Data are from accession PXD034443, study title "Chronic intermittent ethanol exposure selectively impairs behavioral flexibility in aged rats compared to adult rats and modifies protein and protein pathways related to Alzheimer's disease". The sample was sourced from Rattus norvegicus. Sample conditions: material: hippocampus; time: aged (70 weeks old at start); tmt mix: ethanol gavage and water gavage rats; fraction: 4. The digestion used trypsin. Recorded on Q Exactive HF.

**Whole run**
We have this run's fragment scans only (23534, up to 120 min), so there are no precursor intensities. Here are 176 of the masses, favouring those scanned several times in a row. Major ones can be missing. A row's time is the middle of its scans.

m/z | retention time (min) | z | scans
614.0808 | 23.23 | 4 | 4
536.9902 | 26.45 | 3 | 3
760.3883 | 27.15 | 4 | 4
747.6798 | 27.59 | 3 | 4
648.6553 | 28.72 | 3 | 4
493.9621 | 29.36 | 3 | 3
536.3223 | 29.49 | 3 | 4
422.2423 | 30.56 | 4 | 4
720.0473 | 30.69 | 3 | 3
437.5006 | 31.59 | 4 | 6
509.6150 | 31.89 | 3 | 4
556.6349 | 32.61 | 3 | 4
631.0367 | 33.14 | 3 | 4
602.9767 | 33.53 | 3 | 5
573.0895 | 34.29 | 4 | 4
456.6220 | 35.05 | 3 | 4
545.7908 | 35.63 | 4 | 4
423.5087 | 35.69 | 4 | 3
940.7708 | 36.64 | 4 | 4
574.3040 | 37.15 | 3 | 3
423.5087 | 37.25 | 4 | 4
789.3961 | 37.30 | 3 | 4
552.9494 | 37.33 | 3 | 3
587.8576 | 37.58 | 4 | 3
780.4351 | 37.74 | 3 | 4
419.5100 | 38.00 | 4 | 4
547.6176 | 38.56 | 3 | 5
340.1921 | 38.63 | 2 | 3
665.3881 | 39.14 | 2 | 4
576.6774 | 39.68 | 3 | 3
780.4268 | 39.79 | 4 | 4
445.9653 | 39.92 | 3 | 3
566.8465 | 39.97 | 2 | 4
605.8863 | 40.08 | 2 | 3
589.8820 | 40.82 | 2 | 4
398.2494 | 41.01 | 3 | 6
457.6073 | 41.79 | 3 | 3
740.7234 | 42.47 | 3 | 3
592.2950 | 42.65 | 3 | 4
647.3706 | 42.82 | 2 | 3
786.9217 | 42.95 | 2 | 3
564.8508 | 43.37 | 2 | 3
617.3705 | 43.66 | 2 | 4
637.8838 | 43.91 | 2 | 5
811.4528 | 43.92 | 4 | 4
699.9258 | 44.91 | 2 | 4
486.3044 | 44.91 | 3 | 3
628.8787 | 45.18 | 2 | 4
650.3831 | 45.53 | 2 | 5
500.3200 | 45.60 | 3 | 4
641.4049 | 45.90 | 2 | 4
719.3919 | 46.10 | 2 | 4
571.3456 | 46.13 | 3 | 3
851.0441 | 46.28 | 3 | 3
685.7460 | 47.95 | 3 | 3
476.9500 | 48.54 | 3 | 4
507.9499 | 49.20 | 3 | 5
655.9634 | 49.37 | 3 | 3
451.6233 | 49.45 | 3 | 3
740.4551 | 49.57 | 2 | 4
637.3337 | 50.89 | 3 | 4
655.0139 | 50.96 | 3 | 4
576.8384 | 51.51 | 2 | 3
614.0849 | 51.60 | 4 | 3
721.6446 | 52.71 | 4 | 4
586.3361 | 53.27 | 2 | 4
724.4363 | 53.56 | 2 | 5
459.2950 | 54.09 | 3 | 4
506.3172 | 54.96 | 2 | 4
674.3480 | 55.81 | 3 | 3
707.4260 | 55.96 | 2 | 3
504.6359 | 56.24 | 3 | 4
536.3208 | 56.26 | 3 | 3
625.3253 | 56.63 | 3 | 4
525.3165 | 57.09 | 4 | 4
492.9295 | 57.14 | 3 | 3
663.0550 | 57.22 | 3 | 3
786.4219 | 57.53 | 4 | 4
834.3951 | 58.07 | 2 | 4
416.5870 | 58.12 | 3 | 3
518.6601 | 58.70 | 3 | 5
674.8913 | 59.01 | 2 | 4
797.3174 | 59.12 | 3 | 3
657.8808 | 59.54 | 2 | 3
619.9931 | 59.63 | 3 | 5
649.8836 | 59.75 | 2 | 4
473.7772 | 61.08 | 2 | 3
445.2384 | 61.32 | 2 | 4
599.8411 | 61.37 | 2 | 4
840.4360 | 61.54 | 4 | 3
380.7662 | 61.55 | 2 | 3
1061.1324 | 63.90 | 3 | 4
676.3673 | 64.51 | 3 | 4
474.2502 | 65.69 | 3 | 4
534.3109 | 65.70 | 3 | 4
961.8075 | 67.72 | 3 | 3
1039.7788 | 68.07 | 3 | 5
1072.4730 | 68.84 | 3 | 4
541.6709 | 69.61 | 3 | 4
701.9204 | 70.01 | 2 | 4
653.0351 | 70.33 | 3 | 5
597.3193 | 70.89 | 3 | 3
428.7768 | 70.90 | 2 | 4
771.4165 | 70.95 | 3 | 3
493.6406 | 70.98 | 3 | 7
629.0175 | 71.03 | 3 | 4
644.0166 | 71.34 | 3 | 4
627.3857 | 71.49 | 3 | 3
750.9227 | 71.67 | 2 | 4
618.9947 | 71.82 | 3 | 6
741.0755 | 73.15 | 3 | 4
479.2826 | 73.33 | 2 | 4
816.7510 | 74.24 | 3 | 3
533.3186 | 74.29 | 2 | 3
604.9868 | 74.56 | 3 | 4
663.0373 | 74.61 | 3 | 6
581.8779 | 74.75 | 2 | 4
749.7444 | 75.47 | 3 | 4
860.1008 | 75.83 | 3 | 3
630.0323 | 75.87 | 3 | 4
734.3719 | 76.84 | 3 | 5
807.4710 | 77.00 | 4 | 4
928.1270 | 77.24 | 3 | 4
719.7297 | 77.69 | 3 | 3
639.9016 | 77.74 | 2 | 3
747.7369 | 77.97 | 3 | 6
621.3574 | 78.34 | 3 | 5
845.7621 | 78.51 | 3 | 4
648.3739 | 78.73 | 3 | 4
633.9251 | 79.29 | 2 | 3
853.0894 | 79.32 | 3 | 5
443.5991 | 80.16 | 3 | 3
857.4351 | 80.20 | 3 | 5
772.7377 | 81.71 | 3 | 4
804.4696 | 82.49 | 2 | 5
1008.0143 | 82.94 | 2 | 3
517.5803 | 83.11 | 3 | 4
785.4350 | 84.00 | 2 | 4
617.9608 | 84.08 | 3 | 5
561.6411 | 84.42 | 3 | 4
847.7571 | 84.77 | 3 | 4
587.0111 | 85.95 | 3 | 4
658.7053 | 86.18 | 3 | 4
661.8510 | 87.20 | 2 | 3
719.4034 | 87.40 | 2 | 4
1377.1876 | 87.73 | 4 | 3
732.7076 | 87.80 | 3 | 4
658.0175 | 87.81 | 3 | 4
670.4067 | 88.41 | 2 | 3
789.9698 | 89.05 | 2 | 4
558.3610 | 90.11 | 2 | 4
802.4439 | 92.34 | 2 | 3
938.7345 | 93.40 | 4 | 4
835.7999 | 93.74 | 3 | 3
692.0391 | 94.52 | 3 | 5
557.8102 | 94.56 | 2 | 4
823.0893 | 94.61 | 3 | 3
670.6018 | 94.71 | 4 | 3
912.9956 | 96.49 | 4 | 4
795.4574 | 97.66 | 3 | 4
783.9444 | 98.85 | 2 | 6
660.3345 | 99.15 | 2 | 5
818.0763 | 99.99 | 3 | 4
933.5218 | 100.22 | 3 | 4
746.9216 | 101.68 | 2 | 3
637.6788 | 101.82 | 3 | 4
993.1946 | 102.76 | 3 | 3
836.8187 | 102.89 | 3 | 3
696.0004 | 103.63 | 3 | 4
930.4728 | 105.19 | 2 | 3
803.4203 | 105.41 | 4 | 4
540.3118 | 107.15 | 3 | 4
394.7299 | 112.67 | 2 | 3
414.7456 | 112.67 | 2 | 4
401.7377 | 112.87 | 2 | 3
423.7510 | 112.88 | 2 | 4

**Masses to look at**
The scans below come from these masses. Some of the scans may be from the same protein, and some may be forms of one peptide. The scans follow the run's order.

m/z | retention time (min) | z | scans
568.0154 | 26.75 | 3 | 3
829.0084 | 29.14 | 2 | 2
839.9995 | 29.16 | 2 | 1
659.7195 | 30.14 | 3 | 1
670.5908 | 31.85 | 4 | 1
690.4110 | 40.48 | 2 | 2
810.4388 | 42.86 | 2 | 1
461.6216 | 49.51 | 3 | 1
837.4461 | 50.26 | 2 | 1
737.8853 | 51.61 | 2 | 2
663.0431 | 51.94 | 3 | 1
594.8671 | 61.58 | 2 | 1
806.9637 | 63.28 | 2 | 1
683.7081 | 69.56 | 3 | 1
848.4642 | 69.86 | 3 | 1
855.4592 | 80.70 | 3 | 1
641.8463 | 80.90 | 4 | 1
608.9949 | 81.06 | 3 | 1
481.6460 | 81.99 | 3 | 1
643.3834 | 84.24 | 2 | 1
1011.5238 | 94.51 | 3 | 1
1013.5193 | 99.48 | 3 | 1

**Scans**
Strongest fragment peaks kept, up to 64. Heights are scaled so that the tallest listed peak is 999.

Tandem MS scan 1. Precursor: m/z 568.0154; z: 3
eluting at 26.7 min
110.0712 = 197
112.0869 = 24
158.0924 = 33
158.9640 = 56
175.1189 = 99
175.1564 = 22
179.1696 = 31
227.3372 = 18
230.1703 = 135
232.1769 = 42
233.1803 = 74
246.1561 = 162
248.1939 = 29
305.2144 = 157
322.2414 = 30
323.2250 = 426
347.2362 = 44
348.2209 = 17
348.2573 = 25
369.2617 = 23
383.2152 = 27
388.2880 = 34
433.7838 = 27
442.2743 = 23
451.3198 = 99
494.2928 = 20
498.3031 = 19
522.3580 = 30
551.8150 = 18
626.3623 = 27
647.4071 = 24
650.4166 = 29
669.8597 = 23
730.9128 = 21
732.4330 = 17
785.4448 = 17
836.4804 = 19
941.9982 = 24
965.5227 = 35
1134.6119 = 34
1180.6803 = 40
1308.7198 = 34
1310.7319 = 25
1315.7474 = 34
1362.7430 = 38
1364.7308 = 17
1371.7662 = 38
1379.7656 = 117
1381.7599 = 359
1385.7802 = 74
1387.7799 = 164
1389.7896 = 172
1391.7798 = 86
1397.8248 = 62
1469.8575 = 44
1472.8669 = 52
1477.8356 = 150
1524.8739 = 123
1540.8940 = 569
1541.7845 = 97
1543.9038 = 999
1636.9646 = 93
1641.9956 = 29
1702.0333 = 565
Peak assignments:
y1	451.3198
y2	522.3580
y3	650.4166
y5	836.4804
y6	965.5227
b1 2+	369.2617
b2 2+	433.7838
b5	1180.6803
b6 2+	626.3623
parent	1702.0333
tag ion	305.2144
Suggested sequence: [TMTpro]-K[TMTpro]EGEQAK[TMTpro]
How sure: 90%
Source protein: Volume-regulated anion channel subunit LRRC8A (Lrrc8a, Q4V8I7) (or a close relative)

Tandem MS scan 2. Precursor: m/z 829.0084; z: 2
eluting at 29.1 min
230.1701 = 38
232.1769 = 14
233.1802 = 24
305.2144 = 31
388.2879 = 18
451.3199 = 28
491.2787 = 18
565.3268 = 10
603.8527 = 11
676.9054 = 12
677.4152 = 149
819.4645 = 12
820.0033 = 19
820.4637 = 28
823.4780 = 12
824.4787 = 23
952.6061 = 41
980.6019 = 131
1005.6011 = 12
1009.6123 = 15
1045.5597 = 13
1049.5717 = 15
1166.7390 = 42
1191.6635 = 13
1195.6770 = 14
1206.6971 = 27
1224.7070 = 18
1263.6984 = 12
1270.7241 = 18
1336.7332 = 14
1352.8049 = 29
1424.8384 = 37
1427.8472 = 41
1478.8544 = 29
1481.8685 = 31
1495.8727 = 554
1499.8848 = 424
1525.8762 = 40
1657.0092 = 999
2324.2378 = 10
Peak assignments:
y1	451.3199
y3	677.4152
y5	1166.7390
b2	491.2787
b4	980.6019
b6	1206.6971
b6 2+	603.8527
a4	952.6061
parent-H2O 2+	820.0033
parent	1657.0092
tag ion	305.2144
Suggested sequence: [TMTpro]-GEGK[TMTpro]PEK[TMTpro]
How sure: 90%
Source protein: Transcription elongation factor A like 5 (Tceal5, M0RDJ7)

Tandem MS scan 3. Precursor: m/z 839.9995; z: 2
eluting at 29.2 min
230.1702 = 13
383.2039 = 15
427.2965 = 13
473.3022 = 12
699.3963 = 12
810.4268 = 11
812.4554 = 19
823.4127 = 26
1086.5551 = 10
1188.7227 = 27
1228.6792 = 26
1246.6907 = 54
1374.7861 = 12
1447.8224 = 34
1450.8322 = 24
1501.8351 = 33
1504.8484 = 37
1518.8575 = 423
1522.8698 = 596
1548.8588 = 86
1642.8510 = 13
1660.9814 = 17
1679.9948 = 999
Peak assignments:
y3	699.3963
y5	1188.7227
b6	1228.6792
Suggested sequence: [TMTpro]-GEGK[TMTpro]PEK[TMTpro] with a sodium ion in place of a proton (+21.982 Da) (unlocalised)
How sure: 40%
Source protein: Transcription elongation factor A like 5 (Tceal5, M0RDJ7), if the peptide is right

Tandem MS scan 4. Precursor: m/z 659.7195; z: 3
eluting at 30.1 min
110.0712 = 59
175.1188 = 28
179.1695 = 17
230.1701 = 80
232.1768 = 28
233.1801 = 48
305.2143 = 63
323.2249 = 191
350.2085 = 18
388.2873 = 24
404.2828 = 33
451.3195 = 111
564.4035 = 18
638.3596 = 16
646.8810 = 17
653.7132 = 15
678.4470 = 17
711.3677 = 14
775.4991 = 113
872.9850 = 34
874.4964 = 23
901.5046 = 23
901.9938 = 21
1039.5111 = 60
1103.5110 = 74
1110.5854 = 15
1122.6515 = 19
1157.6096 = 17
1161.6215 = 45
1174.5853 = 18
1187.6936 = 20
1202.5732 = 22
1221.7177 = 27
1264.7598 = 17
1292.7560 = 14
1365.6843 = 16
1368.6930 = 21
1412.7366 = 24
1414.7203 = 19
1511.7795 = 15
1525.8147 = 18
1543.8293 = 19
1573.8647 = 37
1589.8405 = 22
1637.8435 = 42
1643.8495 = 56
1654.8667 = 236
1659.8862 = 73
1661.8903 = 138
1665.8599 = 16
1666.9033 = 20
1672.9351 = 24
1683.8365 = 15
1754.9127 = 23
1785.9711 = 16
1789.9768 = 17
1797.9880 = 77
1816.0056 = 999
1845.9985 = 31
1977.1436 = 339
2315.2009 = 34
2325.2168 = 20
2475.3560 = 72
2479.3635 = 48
Peak assignments:
y1	451.3195
y9	1573.8647
b1	404.2828
parent-H2O 3+	653.7132
parent	1977.1436
tag ion	305.2143
Suggested sequence: [TMTpro]-VGSNSSEEK[TMTpro]K[TMTpro]
How sure: 60%
Source protein: Fragile X messenger ribonucleoprotein 1 (Fmr1, Q80WE1), if the peptide is right

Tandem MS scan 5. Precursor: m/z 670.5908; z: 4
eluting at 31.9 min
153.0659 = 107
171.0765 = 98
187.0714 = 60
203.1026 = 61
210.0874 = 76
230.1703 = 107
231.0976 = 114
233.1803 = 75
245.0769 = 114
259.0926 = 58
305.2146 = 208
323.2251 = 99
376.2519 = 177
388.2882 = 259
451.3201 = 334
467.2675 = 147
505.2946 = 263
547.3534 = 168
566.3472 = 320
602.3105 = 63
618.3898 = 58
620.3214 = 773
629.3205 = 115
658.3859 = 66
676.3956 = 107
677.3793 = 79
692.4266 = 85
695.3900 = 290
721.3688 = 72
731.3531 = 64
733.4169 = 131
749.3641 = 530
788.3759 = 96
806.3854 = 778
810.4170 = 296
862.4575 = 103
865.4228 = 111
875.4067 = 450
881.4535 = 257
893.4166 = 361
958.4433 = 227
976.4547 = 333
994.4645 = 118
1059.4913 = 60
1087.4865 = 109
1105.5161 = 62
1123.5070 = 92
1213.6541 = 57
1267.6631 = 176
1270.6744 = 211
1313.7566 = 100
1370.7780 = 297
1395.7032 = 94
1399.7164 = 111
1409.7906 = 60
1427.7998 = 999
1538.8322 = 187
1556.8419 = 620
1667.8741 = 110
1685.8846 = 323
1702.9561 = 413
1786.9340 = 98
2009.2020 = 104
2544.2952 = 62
Peak assignments:
y1	451.3201
y2	566.3472
y3	695.3900
y4	810.4170
y5	881.4535
y6	1313.7566
y7	1370.7780
y8	1427.7998
y9	1556.8419
y10	1685.8846
y11	1786.9340
b1	376.2519
b2	505.2946
b3	620.3214
b4	749.3641
b5	806.3854
b6	893.4166
b7	994.4645
b8	1123.5070
y3-H2O	677.3793
y8-H2O	1409.7906
y9-H2O	1538.8322
y10-H2O	1667.8741
b3-H2O	602.3105
b4-H2O	731.3531
b5-H2O	788.3759
b6-H2O	875.4067
b7-H2O	976.4547
a4	721.3688
a6	865.4228
int(EG)	187.0714
int(TE-CO)	203.1026
int(TE)	231.0976
int(ED)	245.0769
int(EE)	259.0926
int(GGK[TMTpro])	547.3534
int(GGK[TMTpro]A)	618.3898
int(EGGK[TMTpro])	676.3956
tag ion	305.2146
Suggested sequence: [TMTpro]-AEDEGSTEEGGK[TMTpro]ADEDK[TMTpro]
How sure: 99%
Source protein: Transcription elongation factor A like 5 (Tceal5, M0RDJ7)

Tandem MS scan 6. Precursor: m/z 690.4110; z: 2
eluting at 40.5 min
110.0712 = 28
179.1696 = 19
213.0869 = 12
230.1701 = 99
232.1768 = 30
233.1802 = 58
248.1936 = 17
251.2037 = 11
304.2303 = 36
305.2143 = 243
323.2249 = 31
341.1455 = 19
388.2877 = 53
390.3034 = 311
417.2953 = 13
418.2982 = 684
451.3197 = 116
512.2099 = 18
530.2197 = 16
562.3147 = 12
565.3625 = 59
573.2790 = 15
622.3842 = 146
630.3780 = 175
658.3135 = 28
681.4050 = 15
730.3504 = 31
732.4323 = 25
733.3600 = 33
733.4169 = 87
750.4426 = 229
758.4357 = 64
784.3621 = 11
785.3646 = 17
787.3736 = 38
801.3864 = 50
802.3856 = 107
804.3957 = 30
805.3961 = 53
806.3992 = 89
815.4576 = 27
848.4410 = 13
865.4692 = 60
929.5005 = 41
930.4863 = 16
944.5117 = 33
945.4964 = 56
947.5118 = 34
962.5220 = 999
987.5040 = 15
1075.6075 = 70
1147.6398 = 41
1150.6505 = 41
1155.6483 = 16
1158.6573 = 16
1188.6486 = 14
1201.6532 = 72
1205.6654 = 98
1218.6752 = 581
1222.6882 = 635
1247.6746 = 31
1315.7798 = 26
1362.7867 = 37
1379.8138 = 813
Peak assignments:
y1	451.3197
y2	565.3625
y3	622.3842
y4	750.4426
y5	865.4692
y6	962.5220
b1	418.2982
b3	630.3780
b4	758.4357
b5	815.4576
b6	929.5005
y4-H2O	732.4323
y4-NH3	733.4169
y5-NH3	848.4410
y6-H2O	944.5117
y6-NH3	945.4964
a1	390.3034
parent-H2O 2+	681.4050
parent	1379.8138
int(PD)	213.0869
int(PDQ)	341.1455
int(PDQGN)	512.2099
tag ion	305.2143
Suggested sequence: [TMTpro]-LPDQGNK[TMTpro]
How sure: 99%
Source protein: Mitochondrial ribosomal protein L48 (Mrpl48, A0ABK0LPD6)

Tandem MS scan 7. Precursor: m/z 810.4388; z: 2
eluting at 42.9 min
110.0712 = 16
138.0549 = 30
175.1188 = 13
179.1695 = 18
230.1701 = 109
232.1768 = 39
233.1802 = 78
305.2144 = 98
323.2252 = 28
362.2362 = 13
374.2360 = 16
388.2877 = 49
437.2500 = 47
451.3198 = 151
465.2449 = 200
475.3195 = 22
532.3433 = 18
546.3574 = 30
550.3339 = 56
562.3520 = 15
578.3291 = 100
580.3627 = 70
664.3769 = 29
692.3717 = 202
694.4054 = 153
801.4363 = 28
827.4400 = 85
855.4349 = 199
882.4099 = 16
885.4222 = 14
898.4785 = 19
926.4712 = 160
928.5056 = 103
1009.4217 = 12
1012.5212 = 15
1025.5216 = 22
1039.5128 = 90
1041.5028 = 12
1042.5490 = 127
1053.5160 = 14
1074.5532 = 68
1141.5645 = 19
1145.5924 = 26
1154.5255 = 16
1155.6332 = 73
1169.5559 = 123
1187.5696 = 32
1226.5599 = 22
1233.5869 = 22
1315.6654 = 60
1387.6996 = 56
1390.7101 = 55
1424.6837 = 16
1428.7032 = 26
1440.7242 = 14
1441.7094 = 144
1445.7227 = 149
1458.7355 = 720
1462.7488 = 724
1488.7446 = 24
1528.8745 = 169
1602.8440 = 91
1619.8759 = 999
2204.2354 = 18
Peak assignments:
y1	451.3198
y2	580.3627
y3	694.4054
y5	928.5056
y6	1042.5490
y7	1155.6332
b1	465.2449
b2	578.3291
b3	692.3717
b4	855.4349
b5	926.4712
b7	1169.5559
y2-H2O	562.3520
y6-NH3	1025.5216
a1	437.2500
a2	550.3339
a3	664.3769
a4	827.4400
a5	898.4785
a7	1141.5645
parent-H2O 2+	801.4363
parent	1619.8759
tag ion	305.2144
Suggested sequence: [TMTpro]-C[Carbamidomethyl]INYANEK[TMTpro]
How sure: 99%
Source protein: Unconventional myosin-Va (Myo5a, Q9QYF3) (or a close relative)

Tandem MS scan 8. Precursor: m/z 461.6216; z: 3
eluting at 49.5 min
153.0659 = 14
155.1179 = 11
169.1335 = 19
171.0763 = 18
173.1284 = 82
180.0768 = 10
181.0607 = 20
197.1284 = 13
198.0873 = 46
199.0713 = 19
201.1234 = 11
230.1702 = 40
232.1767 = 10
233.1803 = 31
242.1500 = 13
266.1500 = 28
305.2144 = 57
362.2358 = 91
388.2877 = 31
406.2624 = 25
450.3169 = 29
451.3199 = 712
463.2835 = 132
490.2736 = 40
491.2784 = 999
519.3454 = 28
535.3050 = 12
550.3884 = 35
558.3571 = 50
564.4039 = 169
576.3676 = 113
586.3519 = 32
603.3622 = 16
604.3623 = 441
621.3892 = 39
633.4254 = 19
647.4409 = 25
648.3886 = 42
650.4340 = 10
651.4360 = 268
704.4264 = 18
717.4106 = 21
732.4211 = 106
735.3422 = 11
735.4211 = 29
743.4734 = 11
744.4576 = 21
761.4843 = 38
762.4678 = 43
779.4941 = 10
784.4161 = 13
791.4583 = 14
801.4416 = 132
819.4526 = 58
Peak assignments:
y1	451.3199
y2	564.4039
y3	651.4360
y4	779.4941
b1	362.2358
b2	491.2784
b3	604.3623
b4	732.4211
b5	819.4526
y3-H2O	633.4254
y4-H2O	761.4843
y4-NH3	762.4678
b3-H2O	586.3519
b5-H2O	801.4416
a2	463.2835
a3	576.3676
a4	704.4264
a5	791.4583
int(SL-CO)	173.1284
int(SL)	201.1234
int(IQ)	242.1500
tag ion	305.2144
Suggested sequence: [TMTpro]-GEIQSLK[TMTpro]
How sure: 99%
Source protein: Unconventional myosin-Va (Myo5a, Q9QYF3)

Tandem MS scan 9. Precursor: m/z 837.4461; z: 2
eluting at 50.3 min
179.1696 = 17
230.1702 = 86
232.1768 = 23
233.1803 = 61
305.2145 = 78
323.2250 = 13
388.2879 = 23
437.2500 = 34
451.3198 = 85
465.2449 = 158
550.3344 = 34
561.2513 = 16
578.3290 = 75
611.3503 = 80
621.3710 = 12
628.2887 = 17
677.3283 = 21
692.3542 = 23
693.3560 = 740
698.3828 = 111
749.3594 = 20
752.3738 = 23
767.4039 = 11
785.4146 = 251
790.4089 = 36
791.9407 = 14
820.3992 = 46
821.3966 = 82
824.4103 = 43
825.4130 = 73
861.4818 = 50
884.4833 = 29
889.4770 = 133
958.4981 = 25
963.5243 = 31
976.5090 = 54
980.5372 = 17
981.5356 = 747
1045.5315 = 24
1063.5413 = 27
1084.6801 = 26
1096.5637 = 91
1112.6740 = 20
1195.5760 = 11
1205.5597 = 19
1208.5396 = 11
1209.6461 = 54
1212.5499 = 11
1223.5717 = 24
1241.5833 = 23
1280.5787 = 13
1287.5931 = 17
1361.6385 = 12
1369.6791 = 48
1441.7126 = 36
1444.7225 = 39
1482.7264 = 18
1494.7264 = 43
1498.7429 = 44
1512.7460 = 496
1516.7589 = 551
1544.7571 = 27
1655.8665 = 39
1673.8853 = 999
Peak assignments:
y1	451.3198
y2	611.3503
y3	698.3828
y4	785.4146
y5	884.4833
y6	981.5356
y7	1096.5637
y8	1209.6461
b1	465.2449
b2	578.3290
b3	693.3560
b4	790.4089
b5	889.4770
b6	976.5090
b7	1063.5413
b8	1223.5717
y4-H2O	767.4039
y6-H2O	963.5243
b6-H2O	958.4981
b7-H2O	1045.5315
b8-H2O	1205.5597
a1	437.2500
a2	550.3344
a5	861.4818
a8	1195.5760
parent	1673.8853
tag ion	305.2145
Suggested sequence: [TMTpro]-C[Carbamidomethyl]LDPVSSC[Carbamidomethyl]K[TMTpro]
How sure: 99%
Source protein: CD59 glycoprotein (Cd59, P27274)

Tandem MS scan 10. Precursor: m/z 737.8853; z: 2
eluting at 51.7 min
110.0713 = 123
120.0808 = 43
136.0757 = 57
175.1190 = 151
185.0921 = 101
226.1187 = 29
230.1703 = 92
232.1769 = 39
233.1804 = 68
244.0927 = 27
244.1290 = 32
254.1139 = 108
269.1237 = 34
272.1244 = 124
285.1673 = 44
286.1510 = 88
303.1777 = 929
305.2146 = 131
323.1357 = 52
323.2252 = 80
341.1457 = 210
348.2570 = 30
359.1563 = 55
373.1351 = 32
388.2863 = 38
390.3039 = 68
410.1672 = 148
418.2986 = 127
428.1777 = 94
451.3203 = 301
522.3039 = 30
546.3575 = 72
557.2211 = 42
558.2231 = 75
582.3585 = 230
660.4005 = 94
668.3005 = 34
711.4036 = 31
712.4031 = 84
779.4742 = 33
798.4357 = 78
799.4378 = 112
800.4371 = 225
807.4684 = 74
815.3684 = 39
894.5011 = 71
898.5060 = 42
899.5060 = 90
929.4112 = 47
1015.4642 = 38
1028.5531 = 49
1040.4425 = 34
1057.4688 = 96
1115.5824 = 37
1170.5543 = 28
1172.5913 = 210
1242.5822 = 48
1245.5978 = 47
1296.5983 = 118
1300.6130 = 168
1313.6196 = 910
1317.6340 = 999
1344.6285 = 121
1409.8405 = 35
Peak assignments:
y1	175.1190
y2	303.1777
y5	668.3005
y6	815.3684
y7	929.4112
y8	1057.4688
b1	418.2986
b2	546.3575
b3	660.4005
b4	807.4684
b5	894.5011
b7	1172.5913
y2-H2O	285.1673
y2-NH3	286.1510
y8-NH3	1040.4425
a1	390.3039
a4	779.4742
immonium F	120.0808
immonium Y	136.0757
tag ion	305.2146
Suggested sequence: [TMTpro]-LQNFSYDQR
How sure: 99%
Source protein: RNA-binding protein 12 (Rbm12, A0A9K3Y8G9)

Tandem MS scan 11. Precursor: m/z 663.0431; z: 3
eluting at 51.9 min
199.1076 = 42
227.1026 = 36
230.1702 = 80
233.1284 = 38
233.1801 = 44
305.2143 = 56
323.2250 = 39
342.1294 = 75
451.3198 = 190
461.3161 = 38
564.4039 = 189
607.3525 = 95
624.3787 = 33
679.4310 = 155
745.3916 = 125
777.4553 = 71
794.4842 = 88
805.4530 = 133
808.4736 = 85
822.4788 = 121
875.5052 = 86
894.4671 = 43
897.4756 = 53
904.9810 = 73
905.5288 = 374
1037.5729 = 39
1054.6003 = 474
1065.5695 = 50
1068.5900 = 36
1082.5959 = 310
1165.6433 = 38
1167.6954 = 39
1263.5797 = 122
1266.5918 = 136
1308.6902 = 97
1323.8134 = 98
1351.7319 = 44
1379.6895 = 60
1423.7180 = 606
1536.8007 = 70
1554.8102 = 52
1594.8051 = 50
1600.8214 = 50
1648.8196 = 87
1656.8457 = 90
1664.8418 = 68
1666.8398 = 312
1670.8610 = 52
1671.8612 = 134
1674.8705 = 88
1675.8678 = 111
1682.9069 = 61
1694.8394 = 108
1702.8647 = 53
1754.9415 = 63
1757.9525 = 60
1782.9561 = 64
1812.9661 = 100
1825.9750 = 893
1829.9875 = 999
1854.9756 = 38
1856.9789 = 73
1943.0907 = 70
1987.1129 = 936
Peak assignments:
y1	451.3198
y2	564.4039
y3	679.4310
y4	808.4736
y5	905.5288
y6	1068.5900
y7	1165.6433
b1	461.3161
b2	624.3787
b4	822.4788
b6	1082.5959
b8	1308.6902
b9	1423.7180
b10	1536.8007
b2-NH3	607.3525
b4-NH3	805.4530
b6-NH3	1065.5695
a4	794.4842
a6	1054.6003
parent	1987.1129
int(PED)	342.1294
tag ion	305.2143
Suggested sequence: [TMTpro]-RYPTPYPEDLK[TMTpro]
How sure: 99%
Source protein: Leucine-rich repeat-containing protein 7 (Lrrc7, P70587)

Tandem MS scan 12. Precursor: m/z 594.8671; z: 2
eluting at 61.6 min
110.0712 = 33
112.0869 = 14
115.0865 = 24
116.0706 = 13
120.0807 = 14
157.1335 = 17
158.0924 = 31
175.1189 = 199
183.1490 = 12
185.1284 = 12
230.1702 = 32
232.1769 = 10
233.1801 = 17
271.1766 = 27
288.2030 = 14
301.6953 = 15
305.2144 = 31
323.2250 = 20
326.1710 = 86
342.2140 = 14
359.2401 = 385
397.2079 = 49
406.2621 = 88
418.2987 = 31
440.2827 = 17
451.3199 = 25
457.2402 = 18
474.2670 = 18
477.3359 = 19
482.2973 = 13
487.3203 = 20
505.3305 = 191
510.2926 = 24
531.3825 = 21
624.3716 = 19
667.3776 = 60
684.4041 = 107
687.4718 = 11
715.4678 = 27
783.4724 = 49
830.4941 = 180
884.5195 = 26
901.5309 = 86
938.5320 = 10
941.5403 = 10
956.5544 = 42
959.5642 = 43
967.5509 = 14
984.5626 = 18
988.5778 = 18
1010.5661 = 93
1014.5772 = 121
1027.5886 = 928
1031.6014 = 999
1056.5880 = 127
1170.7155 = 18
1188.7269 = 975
Peak assignments:
y1	175.1189
y2	288.2030
y3	359.2401
y4	474.2670
y6	684.4041
y7	783.4724
b1	406.2621
b2	505.3305
b4	715.4678
b5	830.4941
b6	901.5309
y1-NH3	158.0924
y2-NH3	271.1766
y3-NH3	342.2140
y4-NH3	457.2402
y6-NH3	667.3776
b2-H2O	487.3203
a2	477.3359
a4	687.4718
parent	1188.7269
int(PLD)	326.1710
int(PLDA)	397.2079
int(PLDAL)	510.2926
immonium R-NH3	112.0869
tag ion	305.2144
Suggested sequence: [TMTpro]-TVPLDALR
How sure: 99%
Source protein: Adhesion G protein-coupled receptor B1 (Adgrb1, C0HL12)

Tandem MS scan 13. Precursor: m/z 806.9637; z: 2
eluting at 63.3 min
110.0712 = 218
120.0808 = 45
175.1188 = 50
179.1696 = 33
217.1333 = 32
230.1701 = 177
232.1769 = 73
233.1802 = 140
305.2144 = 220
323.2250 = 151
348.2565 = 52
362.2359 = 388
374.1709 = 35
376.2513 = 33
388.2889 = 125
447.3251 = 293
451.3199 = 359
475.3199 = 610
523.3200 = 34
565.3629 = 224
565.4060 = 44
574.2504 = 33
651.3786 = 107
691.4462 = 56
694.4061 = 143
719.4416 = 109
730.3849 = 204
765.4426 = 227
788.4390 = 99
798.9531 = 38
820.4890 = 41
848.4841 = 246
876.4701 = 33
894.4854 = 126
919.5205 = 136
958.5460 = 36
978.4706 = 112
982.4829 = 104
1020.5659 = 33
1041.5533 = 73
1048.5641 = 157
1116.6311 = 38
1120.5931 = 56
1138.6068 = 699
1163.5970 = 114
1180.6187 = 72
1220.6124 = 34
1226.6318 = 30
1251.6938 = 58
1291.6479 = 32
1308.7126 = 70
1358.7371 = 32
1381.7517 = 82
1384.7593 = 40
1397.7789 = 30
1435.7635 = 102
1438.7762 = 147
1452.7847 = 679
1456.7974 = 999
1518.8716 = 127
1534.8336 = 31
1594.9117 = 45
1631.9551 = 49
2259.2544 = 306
Peak assignments:
y1	451.3199
y2	565.3629
y3	694.4061
y4	765.4426
y5	894.4854
y6	1041.5533
y7	1138.6068
y8	1251.6938
b1	362.2359
b2	475.3199
b4	719.4416
b5	848.4841
b6	919.5205
b7	1048.5641
y5-H2O	876.4701
y7-H2O	1120.5931
a2	447.3251
a4	691.4462
a5	820.4890
a7	1020.5659
int(PFE)	374.1709
int(PFEAE)	574.2504
immonium F	120.0808
tag ion	305.2144
Suggested sequence: [TMTpro]-GLPFEAENK[TMTpro]
How sure: 99%
Source protein: RNA-binding protein 12 (Rbm12, A0A9K3Y8G9)

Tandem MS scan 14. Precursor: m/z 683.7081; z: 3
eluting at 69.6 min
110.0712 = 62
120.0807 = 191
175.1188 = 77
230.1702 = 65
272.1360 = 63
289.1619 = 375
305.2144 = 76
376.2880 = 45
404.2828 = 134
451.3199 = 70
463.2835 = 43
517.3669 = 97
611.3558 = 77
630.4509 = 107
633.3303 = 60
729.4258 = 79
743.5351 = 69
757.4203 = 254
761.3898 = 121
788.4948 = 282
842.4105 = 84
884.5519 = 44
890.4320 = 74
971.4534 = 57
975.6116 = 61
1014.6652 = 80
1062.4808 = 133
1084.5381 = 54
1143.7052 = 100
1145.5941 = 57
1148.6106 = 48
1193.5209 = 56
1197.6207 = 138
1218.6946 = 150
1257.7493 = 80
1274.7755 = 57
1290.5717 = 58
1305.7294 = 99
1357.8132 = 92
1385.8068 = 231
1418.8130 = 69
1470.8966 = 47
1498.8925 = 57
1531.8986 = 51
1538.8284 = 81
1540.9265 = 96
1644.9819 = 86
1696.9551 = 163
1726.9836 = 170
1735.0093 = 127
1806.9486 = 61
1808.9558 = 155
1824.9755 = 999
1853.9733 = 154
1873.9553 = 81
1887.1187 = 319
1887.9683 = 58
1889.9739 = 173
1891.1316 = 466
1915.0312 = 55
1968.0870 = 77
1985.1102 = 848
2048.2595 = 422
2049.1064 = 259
Peak assignments:
y1	175.1188
y2	289.1619
b4	788.4948
b6	1014.6652
b7	1143.7052
b8	1257.7493
b9	1385.8068
b10	1498.8925
y2-NH3	272.1360
y7-CH4SO	842.4105
y8-CH4SO	971.4534
y9-CH4SO	1084.5381
y10-CH4SO	1197.6207
b5-NH3	884.5519
b12-CH4SO	1696.9551
a9	1357.8132
a10	1470.8966
parent	2049.1064
tag ion	305.2144
Suggested sequence: [TMTpro]-IRVDILENQLM[Oxidation]DNR
How sure: 98%
Source protein: Glutathione S-transferase Mu 7 (Gstm7, P08009)

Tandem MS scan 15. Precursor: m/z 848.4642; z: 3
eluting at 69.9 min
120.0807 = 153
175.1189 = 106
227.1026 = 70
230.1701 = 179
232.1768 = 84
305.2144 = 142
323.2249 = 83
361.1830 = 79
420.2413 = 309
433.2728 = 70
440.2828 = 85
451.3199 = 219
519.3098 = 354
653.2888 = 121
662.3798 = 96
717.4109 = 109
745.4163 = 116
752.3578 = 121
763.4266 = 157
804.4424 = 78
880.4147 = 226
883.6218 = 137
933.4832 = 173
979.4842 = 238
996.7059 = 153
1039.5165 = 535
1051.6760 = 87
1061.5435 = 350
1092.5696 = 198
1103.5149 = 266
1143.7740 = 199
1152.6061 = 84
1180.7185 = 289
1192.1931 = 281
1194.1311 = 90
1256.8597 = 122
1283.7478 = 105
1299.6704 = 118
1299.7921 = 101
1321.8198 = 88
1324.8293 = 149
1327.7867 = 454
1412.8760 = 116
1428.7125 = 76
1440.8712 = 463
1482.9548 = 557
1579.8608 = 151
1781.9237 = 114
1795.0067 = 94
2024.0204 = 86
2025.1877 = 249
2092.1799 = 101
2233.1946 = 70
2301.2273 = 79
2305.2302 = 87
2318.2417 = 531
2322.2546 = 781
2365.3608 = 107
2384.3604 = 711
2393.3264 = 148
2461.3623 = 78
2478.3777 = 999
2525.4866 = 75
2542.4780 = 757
Peak assignments:
y1	175.1189
y9	1103.5149
b4	1051.6760
b5	1180.7185
b6	1327.7867
b7	1440.8712
y9-CH4SO	1039.5165
y10-CH4SO	1152.6061
y11-CH4SO	1299.6704
y12-CH4SO	1428.7125
a6	1299.7921
a7	1412.8760
immonium F	120.0807
tag ion	305.2144
Suggested sequence: [TMTpro]-SNK[TMTpro]LEFLPEEIGQM[Oxidation]QR
How sure: 90%
Source protein: Leucine-rich repeat-containing protein 7 (Lrrc7, P70587)
Apparently also in the isolation window: [TMTpro]-DVPTSEQPELFLK[TMTpro]K[TMTpro] [z=3] - y1 451.3199, b2 519.3098, b4 717.4109, b5 804.4424, y2 883.6218, b6 933.4832, y3 996.7059, b7 1061.5435, y4 1143.7740, y5 1256.8597, y7 1482.9548, y12 2025.1877

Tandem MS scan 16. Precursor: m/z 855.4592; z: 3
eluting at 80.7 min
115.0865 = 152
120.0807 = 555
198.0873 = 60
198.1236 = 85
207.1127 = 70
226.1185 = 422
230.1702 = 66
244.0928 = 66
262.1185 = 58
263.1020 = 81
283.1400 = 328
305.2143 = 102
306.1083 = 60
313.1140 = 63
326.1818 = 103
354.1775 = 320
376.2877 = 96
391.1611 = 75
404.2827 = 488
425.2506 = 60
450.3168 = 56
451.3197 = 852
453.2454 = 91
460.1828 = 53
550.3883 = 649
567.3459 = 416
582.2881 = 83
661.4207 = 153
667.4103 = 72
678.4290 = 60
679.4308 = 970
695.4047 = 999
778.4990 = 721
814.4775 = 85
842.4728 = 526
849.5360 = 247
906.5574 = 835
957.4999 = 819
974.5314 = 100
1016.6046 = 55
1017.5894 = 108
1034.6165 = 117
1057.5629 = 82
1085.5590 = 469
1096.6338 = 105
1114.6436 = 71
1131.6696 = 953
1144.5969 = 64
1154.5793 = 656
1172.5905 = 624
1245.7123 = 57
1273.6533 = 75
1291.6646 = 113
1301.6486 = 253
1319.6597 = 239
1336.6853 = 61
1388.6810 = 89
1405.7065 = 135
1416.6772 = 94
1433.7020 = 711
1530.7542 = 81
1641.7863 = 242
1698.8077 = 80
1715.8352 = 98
Peak assignments:
y1	451.3197
y2	550.3883
y3	679.4308
y4	778.4990
y5	849.5360
y6	906.5574
y7	1034.6165
y8	1131.6696
y9	1245.7123
b1	404.2827
b2	567.3459
b3	695.4047
b4	842.4728
b5	957.4999
b6	1085.5590
b7	1172.5905
b8	1319.6597
b9	1433.7020
b10	1530.7542
b12	1715.8352
y3-H2O	661.4207
y7-H2O	1016.6046
y7-NH3	1017.5894
y8-NH3	1114.6436
b7-H2O	1154.5793
b8-H2O	1301.6486
b9-NH3	1416.6772
b11-NH3	1641.7863
b12-NH3	1698.8077
a1	376.2877
a3	667.4103
a4	814.4775
a6	1057.5629
a7	1144.5969
a8	1291.6646
a9	1405.7065
int(PQ-CO)	198.1236
int(PQ)	226.1185
int(DQ)	244.0928
int(FN)	262.1185
int(FD)	263.1020
int(PQG)	283.1400
int(PQGA)	354.1775
int(QFD)	391.1611
int(PQGAV)	453.2454
int(PQGAVE)	582.2881
immonium F	120.0807
tag ion	305.2143
Suggested sequence: [TMTpro]-VYQFDQSFNPQGAVEVK[TMTpro]
How sure: 99%
Source protein: Leucine-rich repeat-containing protein 7 (Lrrc7, P70587)

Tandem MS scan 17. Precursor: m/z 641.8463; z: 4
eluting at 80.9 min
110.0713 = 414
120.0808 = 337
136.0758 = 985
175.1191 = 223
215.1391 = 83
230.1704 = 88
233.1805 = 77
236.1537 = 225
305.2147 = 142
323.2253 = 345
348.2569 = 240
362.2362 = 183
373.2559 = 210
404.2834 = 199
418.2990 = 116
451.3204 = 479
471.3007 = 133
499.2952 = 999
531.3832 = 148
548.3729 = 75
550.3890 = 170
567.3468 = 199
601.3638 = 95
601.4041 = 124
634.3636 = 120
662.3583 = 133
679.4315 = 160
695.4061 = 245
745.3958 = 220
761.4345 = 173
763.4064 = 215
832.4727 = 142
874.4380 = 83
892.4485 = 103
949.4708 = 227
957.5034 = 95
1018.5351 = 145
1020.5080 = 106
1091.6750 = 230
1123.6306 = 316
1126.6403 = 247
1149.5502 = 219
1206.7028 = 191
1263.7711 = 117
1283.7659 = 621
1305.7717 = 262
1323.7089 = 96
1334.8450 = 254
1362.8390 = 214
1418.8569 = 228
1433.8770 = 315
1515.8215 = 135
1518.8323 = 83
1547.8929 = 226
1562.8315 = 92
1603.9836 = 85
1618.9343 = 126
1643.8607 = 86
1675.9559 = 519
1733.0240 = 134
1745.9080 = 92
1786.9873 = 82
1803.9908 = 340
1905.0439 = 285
The same neutral mass as scan 16, at another charge and at about the same time. Shared peaks include scan 16's b1, b2, b3, b5, y1, y2 and y3.
Peak assignments:
y1	451.3204
y2	550.3890
y3	679.4315
b1	404.2834
b2	567.3468
b3	695.4061
b5	957.5034
immonium F	120.0808
immonium Y	136.0758
tag ion	305.2147
Suggested sequence: [TMTpro]-VYQFDQSFNPQGAVEVK[TMTpro]
How sure: 90%
Source protein: Leucine-rich repeat-containing protein 7 (Lrrc7, P70587)

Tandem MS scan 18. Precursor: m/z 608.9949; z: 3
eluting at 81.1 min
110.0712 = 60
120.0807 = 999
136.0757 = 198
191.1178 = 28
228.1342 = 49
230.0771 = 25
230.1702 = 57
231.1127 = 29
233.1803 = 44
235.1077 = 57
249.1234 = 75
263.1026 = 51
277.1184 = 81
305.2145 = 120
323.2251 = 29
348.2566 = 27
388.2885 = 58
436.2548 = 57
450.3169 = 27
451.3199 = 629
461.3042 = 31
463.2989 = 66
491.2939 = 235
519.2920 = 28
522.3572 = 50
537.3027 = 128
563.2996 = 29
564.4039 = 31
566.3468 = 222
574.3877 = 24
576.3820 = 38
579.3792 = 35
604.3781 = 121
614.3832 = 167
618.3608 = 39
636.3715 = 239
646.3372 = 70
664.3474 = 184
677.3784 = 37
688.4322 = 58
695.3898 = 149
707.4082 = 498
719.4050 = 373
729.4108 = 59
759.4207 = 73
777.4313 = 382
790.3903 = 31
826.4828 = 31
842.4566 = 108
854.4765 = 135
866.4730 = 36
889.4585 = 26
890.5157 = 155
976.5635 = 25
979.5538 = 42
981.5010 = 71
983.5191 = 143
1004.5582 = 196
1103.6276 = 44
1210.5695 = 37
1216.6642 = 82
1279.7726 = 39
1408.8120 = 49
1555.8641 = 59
Peak assignments:
y1	451.3199
y2	566.3468
y3	695.3898
y4	842.4566
b1	436.2548
b2	537.3027
b3	636.3715
b4	707.4082
b5	854.4765
b6	983.5191
y3-H2O	677.3784
b2-H2O	519.2920
b3-H2O	618.3608
a5	826.4828
int(FE-CO)	249.1234
int(FE)	277.1184
immonium F	120.0807
tag ion	305.2145
Suggested sequence: [TMTpro]-MTVAFEFEDK[TMTpro]
How sure: 99%
Source protein: Leucine-rich repeat-containing protein 7 (Lrrc7, P70587)

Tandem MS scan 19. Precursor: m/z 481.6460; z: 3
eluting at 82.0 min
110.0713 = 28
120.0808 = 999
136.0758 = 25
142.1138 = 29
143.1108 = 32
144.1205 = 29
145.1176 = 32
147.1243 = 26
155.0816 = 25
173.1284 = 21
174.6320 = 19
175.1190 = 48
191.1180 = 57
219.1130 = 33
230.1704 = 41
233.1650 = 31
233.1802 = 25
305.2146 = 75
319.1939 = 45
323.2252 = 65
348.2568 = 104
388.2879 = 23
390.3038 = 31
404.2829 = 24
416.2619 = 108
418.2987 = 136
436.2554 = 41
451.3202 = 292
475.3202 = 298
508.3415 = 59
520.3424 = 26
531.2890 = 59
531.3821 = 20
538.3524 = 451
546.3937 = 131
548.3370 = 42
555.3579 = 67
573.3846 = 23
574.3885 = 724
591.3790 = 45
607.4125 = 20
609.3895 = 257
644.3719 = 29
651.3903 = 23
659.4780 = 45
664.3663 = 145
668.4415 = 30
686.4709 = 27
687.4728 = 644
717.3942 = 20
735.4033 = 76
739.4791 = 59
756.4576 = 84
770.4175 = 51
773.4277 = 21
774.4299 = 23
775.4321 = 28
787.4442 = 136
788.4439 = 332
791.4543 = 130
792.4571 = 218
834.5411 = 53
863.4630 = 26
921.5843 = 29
Peak assignments:
y1	451.3202
y2	538.3524
y3	609.3895
y4	756.4576
b1	418.2987
b2	475.3202
b3	574.3885
b4	687.4728
b5	834.5411
y2-H2O	520.3424
y3-H2O	591.3790
a1	390.3038
a3	546.3937
a4	659.4780
int(FA-CO)	191.1180
int(FA)	219.1130
immonium F	120.0808
tag ion	305.2146
Suggested sequence: [TMTpro]-IGVLFASK[TMTpro]
How sure: 99%
Source protein: Vesicular acetylcholine transporter (Slc18a3, Q62666)

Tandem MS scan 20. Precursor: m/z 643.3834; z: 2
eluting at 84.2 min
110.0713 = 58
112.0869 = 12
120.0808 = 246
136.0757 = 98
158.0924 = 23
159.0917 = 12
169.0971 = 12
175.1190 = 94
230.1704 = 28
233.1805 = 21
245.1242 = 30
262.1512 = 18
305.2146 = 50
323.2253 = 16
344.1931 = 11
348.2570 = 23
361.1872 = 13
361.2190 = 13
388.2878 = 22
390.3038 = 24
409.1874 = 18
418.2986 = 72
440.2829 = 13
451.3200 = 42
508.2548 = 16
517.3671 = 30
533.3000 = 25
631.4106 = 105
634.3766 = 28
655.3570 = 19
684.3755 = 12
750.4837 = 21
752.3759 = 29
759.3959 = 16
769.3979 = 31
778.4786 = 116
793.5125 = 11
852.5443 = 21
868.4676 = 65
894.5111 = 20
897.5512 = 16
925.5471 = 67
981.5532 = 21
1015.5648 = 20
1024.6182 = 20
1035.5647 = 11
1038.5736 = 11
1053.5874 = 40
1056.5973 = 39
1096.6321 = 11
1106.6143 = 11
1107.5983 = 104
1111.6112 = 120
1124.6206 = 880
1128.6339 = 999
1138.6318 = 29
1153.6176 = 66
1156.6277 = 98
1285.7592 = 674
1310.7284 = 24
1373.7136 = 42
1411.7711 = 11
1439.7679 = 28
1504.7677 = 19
Peak assignments:
y1	175.1190
y2	262.1512
y3	361.2190
y5	655.3570
y6	769.3979
y7	868.4676
b1	418.2986
b2	517.3671
b3	631.4106
b4	778.4786
b5	925.5471
b6	1024.6182
y1-NH3	158.0924
y2-NH3	245.1242
y3-NH3	344.1931
y6-NH3	752.3759
a1	390.3038
a4	750.4837
a5	897.5512
parent-H2O 2+	634.3766
parent	1285.7592
int(VNF)	361.1872
int(NFF)	409.1874
int(VNFF)	508.2548
immonium R-NH3	112.0869
immonium F	120.0808
tag ion	305.2146
Suggested sequence: [TMTpro]-LVNFFVSR
How sure: 99%
Source protein: WD repeat domain 17 (Wdr17, A0A8I6A820)

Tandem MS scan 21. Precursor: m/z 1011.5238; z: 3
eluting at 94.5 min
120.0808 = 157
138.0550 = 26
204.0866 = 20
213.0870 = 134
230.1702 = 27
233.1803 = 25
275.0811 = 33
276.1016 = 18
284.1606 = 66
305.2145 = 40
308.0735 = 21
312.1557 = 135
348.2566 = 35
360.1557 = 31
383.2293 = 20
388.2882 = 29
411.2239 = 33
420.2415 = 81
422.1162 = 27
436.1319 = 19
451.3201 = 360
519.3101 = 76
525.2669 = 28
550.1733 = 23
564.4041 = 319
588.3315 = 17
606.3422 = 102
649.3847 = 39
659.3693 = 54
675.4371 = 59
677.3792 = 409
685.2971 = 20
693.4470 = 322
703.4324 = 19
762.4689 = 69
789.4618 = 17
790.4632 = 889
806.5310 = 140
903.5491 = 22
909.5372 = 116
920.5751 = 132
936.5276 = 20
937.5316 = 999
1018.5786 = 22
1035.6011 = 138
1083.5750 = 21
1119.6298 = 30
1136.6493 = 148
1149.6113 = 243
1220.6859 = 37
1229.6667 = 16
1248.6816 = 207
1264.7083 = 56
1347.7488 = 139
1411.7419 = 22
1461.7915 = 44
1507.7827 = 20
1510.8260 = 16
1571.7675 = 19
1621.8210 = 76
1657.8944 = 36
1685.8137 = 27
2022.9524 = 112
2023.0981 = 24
Peak assignments:
y1	451.3201
y2	564.4041
y3	693.4470
y4	806.5310
y5	920.5751
y6	1035.6011
y7	1136.6493
y8	1264.7083
y9	1411.7419
y10	1571.7675
y11	1685.8137
b1	420.2415
b2	519.3101
b3	606.3422
b4	677.3792
b5	790.4632
b6	937.5316
b8	1149.6113
b9	1248.6816
b10	1347.7488
b11	1461.7915
b12	1621.8210
y3-H2O	675.4371
y5-NH3	903.5491
y6-NH3	1018.5786
y7-NH3	1119.6298
y10-CH4SO	1507.7827
b3-H2O	588.3315
b4-H2O	659.3693
a4	649.3847
a5	762.4689
a6	909.5372
a9	1220.6859
int(PD)	213.0870
int(NC[Carbamidomethyl])	275.0811
int(M[Oxidation]Q)	276.1016
int(C[Carbamidomethyl]M[Oxidation])	308.0735
int(PDV)	312.1557
int(FPD)	360.1557
int(PDVV)	411.2239
int(NC[Carbamidomethyl]M[Oxidation])	422.1162
int(C[Carbamidomethyl]M[Oxidation]Q)	436.1319
int(PDVVN)	525.2669
int(NC[Carbamidomethyl]M[Oxidation]Q)	550.1733
int(PDVVNC[Carbamidomethyl])	685.2971
immonium F	120.0808
tag ion	305.2145
Suggested sequence: [TMTpro]-DVSALFPDVVNC[Carbamidomethyl]M[Oxidation]QTDNLELK[TMTpro]
How sure: 99%
Source protein: AP-1 complex subunit beta-1 (Ap1b1, P52303)

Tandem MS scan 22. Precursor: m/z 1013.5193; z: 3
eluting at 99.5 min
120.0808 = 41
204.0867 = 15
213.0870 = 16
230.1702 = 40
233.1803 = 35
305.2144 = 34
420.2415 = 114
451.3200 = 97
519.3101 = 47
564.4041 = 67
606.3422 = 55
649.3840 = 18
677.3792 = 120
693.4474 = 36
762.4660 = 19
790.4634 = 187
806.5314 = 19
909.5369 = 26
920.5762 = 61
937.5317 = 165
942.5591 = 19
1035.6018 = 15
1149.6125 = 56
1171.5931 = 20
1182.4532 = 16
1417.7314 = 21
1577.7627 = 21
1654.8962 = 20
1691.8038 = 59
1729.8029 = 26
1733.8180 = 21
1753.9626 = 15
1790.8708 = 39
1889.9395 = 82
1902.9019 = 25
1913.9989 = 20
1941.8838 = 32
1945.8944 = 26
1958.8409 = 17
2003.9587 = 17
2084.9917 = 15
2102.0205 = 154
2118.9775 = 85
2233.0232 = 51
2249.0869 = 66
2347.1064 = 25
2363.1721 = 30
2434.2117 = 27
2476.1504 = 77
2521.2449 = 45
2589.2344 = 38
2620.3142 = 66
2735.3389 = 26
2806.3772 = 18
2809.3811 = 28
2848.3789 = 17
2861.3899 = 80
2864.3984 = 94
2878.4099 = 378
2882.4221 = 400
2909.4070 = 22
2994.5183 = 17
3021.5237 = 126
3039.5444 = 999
Peak assignments: none made
Suggested sequence: no confident match

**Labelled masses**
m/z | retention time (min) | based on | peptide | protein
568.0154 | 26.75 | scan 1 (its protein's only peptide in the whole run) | [TMTpro]-K[TMTpro]EGEQAK[TMTpro] | Lrrc8a (or a close relative) (rests on one peptide)
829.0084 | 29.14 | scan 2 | [TMTpro]-GEGK[TMTpro]PEK[TMTpro] | Tceal5
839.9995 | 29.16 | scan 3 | [TMTpro]-GEGK[TMTpro]PEK[TMTpro] and a sodium ion in place of a proton (+21.982 Da), position not fixed by the fragments (only a guess) | Tceal5, if the peptide is right
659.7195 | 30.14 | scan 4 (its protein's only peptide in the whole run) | [TMTpro]-VGSNSSEEK[TMTpro]K[TMTpro] (uncertain) | Fmr1, if the peptide is right (rests on one peptide)
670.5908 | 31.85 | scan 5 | [TMTpro]-AEDEGSTEEGGK[TMTpro]ADEDK[TMTpro] | Tceal5
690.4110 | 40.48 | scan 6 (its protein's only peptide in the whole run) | [TMTpro]-LPDQGNK[TMTpro] | Mrpl48 (rests on one peptide)
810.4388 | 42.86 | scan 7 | [TMTpro]-C[Carbamidomethyl]INYANEK[TMTpro] | Myo5a (or a close relative)
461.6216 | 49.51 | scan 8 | [TMTpro]-GEIQSLK[TMTpro] | Myo5a
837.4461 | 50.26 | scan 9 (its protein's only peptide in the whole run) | [TMTpro]-C[Carbamidomethyl]LDPVSSC[Carbamidomethyl]K[TMTpro] | Cd59 (rests on one peptide)
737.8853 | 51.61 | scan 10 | [TMTpro]-LQNFSYDQR | Rbm12
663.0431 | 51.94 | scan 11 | [TMTpro]-RYPTPYPEDLK[TMTpro] | Lrrc7
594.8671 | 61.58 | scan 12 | [TMTpro]-TVPLDALR | Adgrb1
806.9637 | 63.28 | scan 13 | [TMTpro]-GLPFEAENK[TMTpro] | Rbm12
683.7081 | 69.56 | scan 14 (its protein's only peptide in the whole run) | [TMTpro]-IRVDILENQLM[Oxidation]DNR | Gstm7 (rests on one peptide)
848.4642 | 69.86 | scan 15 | [TMTpro]-SNK[TMTpro]LEFLPEEIGQM[Oxidation]QR | Lrrc7
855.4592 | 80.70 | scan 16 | [TMTpro]-VYQFDQSFNPQGAVEVK[TMTpro] | Lrrc7
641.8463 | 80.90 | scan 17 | [TMTpro]-VYQFDQSFNPQGAVEVK[TMTpro] | Lrrc7
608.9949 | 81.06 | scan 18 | [TMTpro]-MTVAFEFEDK[TMTpro] | Lrrc7
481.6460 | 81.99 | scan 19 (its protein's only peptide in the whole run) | [TMTpro]-IGVLFASK[TMTpro] | Slc18a3 (rests on one peptide)
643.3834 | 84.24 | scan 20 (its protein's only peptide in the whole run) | [TMTpro]-LVNFFVSR | Wdr17 (rests on one peptide)
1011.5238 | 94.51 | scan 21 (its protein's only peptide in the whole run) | [TMTpro]-DVSALFPDVVNC[Carbamidomethyl]M[Oxidation]QTDNLELK[TMTpro] | Ap1b1 (rests on one peptide)
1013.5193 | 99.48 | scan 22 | unlabelled | -

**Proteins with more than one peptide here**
- Scans 2 and 5: 2 peptides of Transcription elongation factor A like 5 (Tceal5, M0RDJ7). These scans cover residues 53-69 and 96-102 of its 235 residues. Scan 3 may belong here too.
- Scans 7 and 8: 2 peptides of Unconventional myosin-Va (Myo5a, Q9QYF3). These scans cover residues 453-460 and 1342-1348 of its 1828 residues. 1 of the peptides could also come from a close relative.
- Scans 10 and 13: 2 peptides of RNA-binding protein 12 (Rbm12, A0A9K3Y8G9). These scans cover residues 436-444 and 521-529 of its 1032 residues.
- Scans 11, 15, 16, 17 and 18: 4 peptides of Leucine-rich repeat-containing protein 7 (Lrrc7, P70587). These scans cover residues 354-369, 457-466, 567-577 and 1027-1043 of its 1490 residues.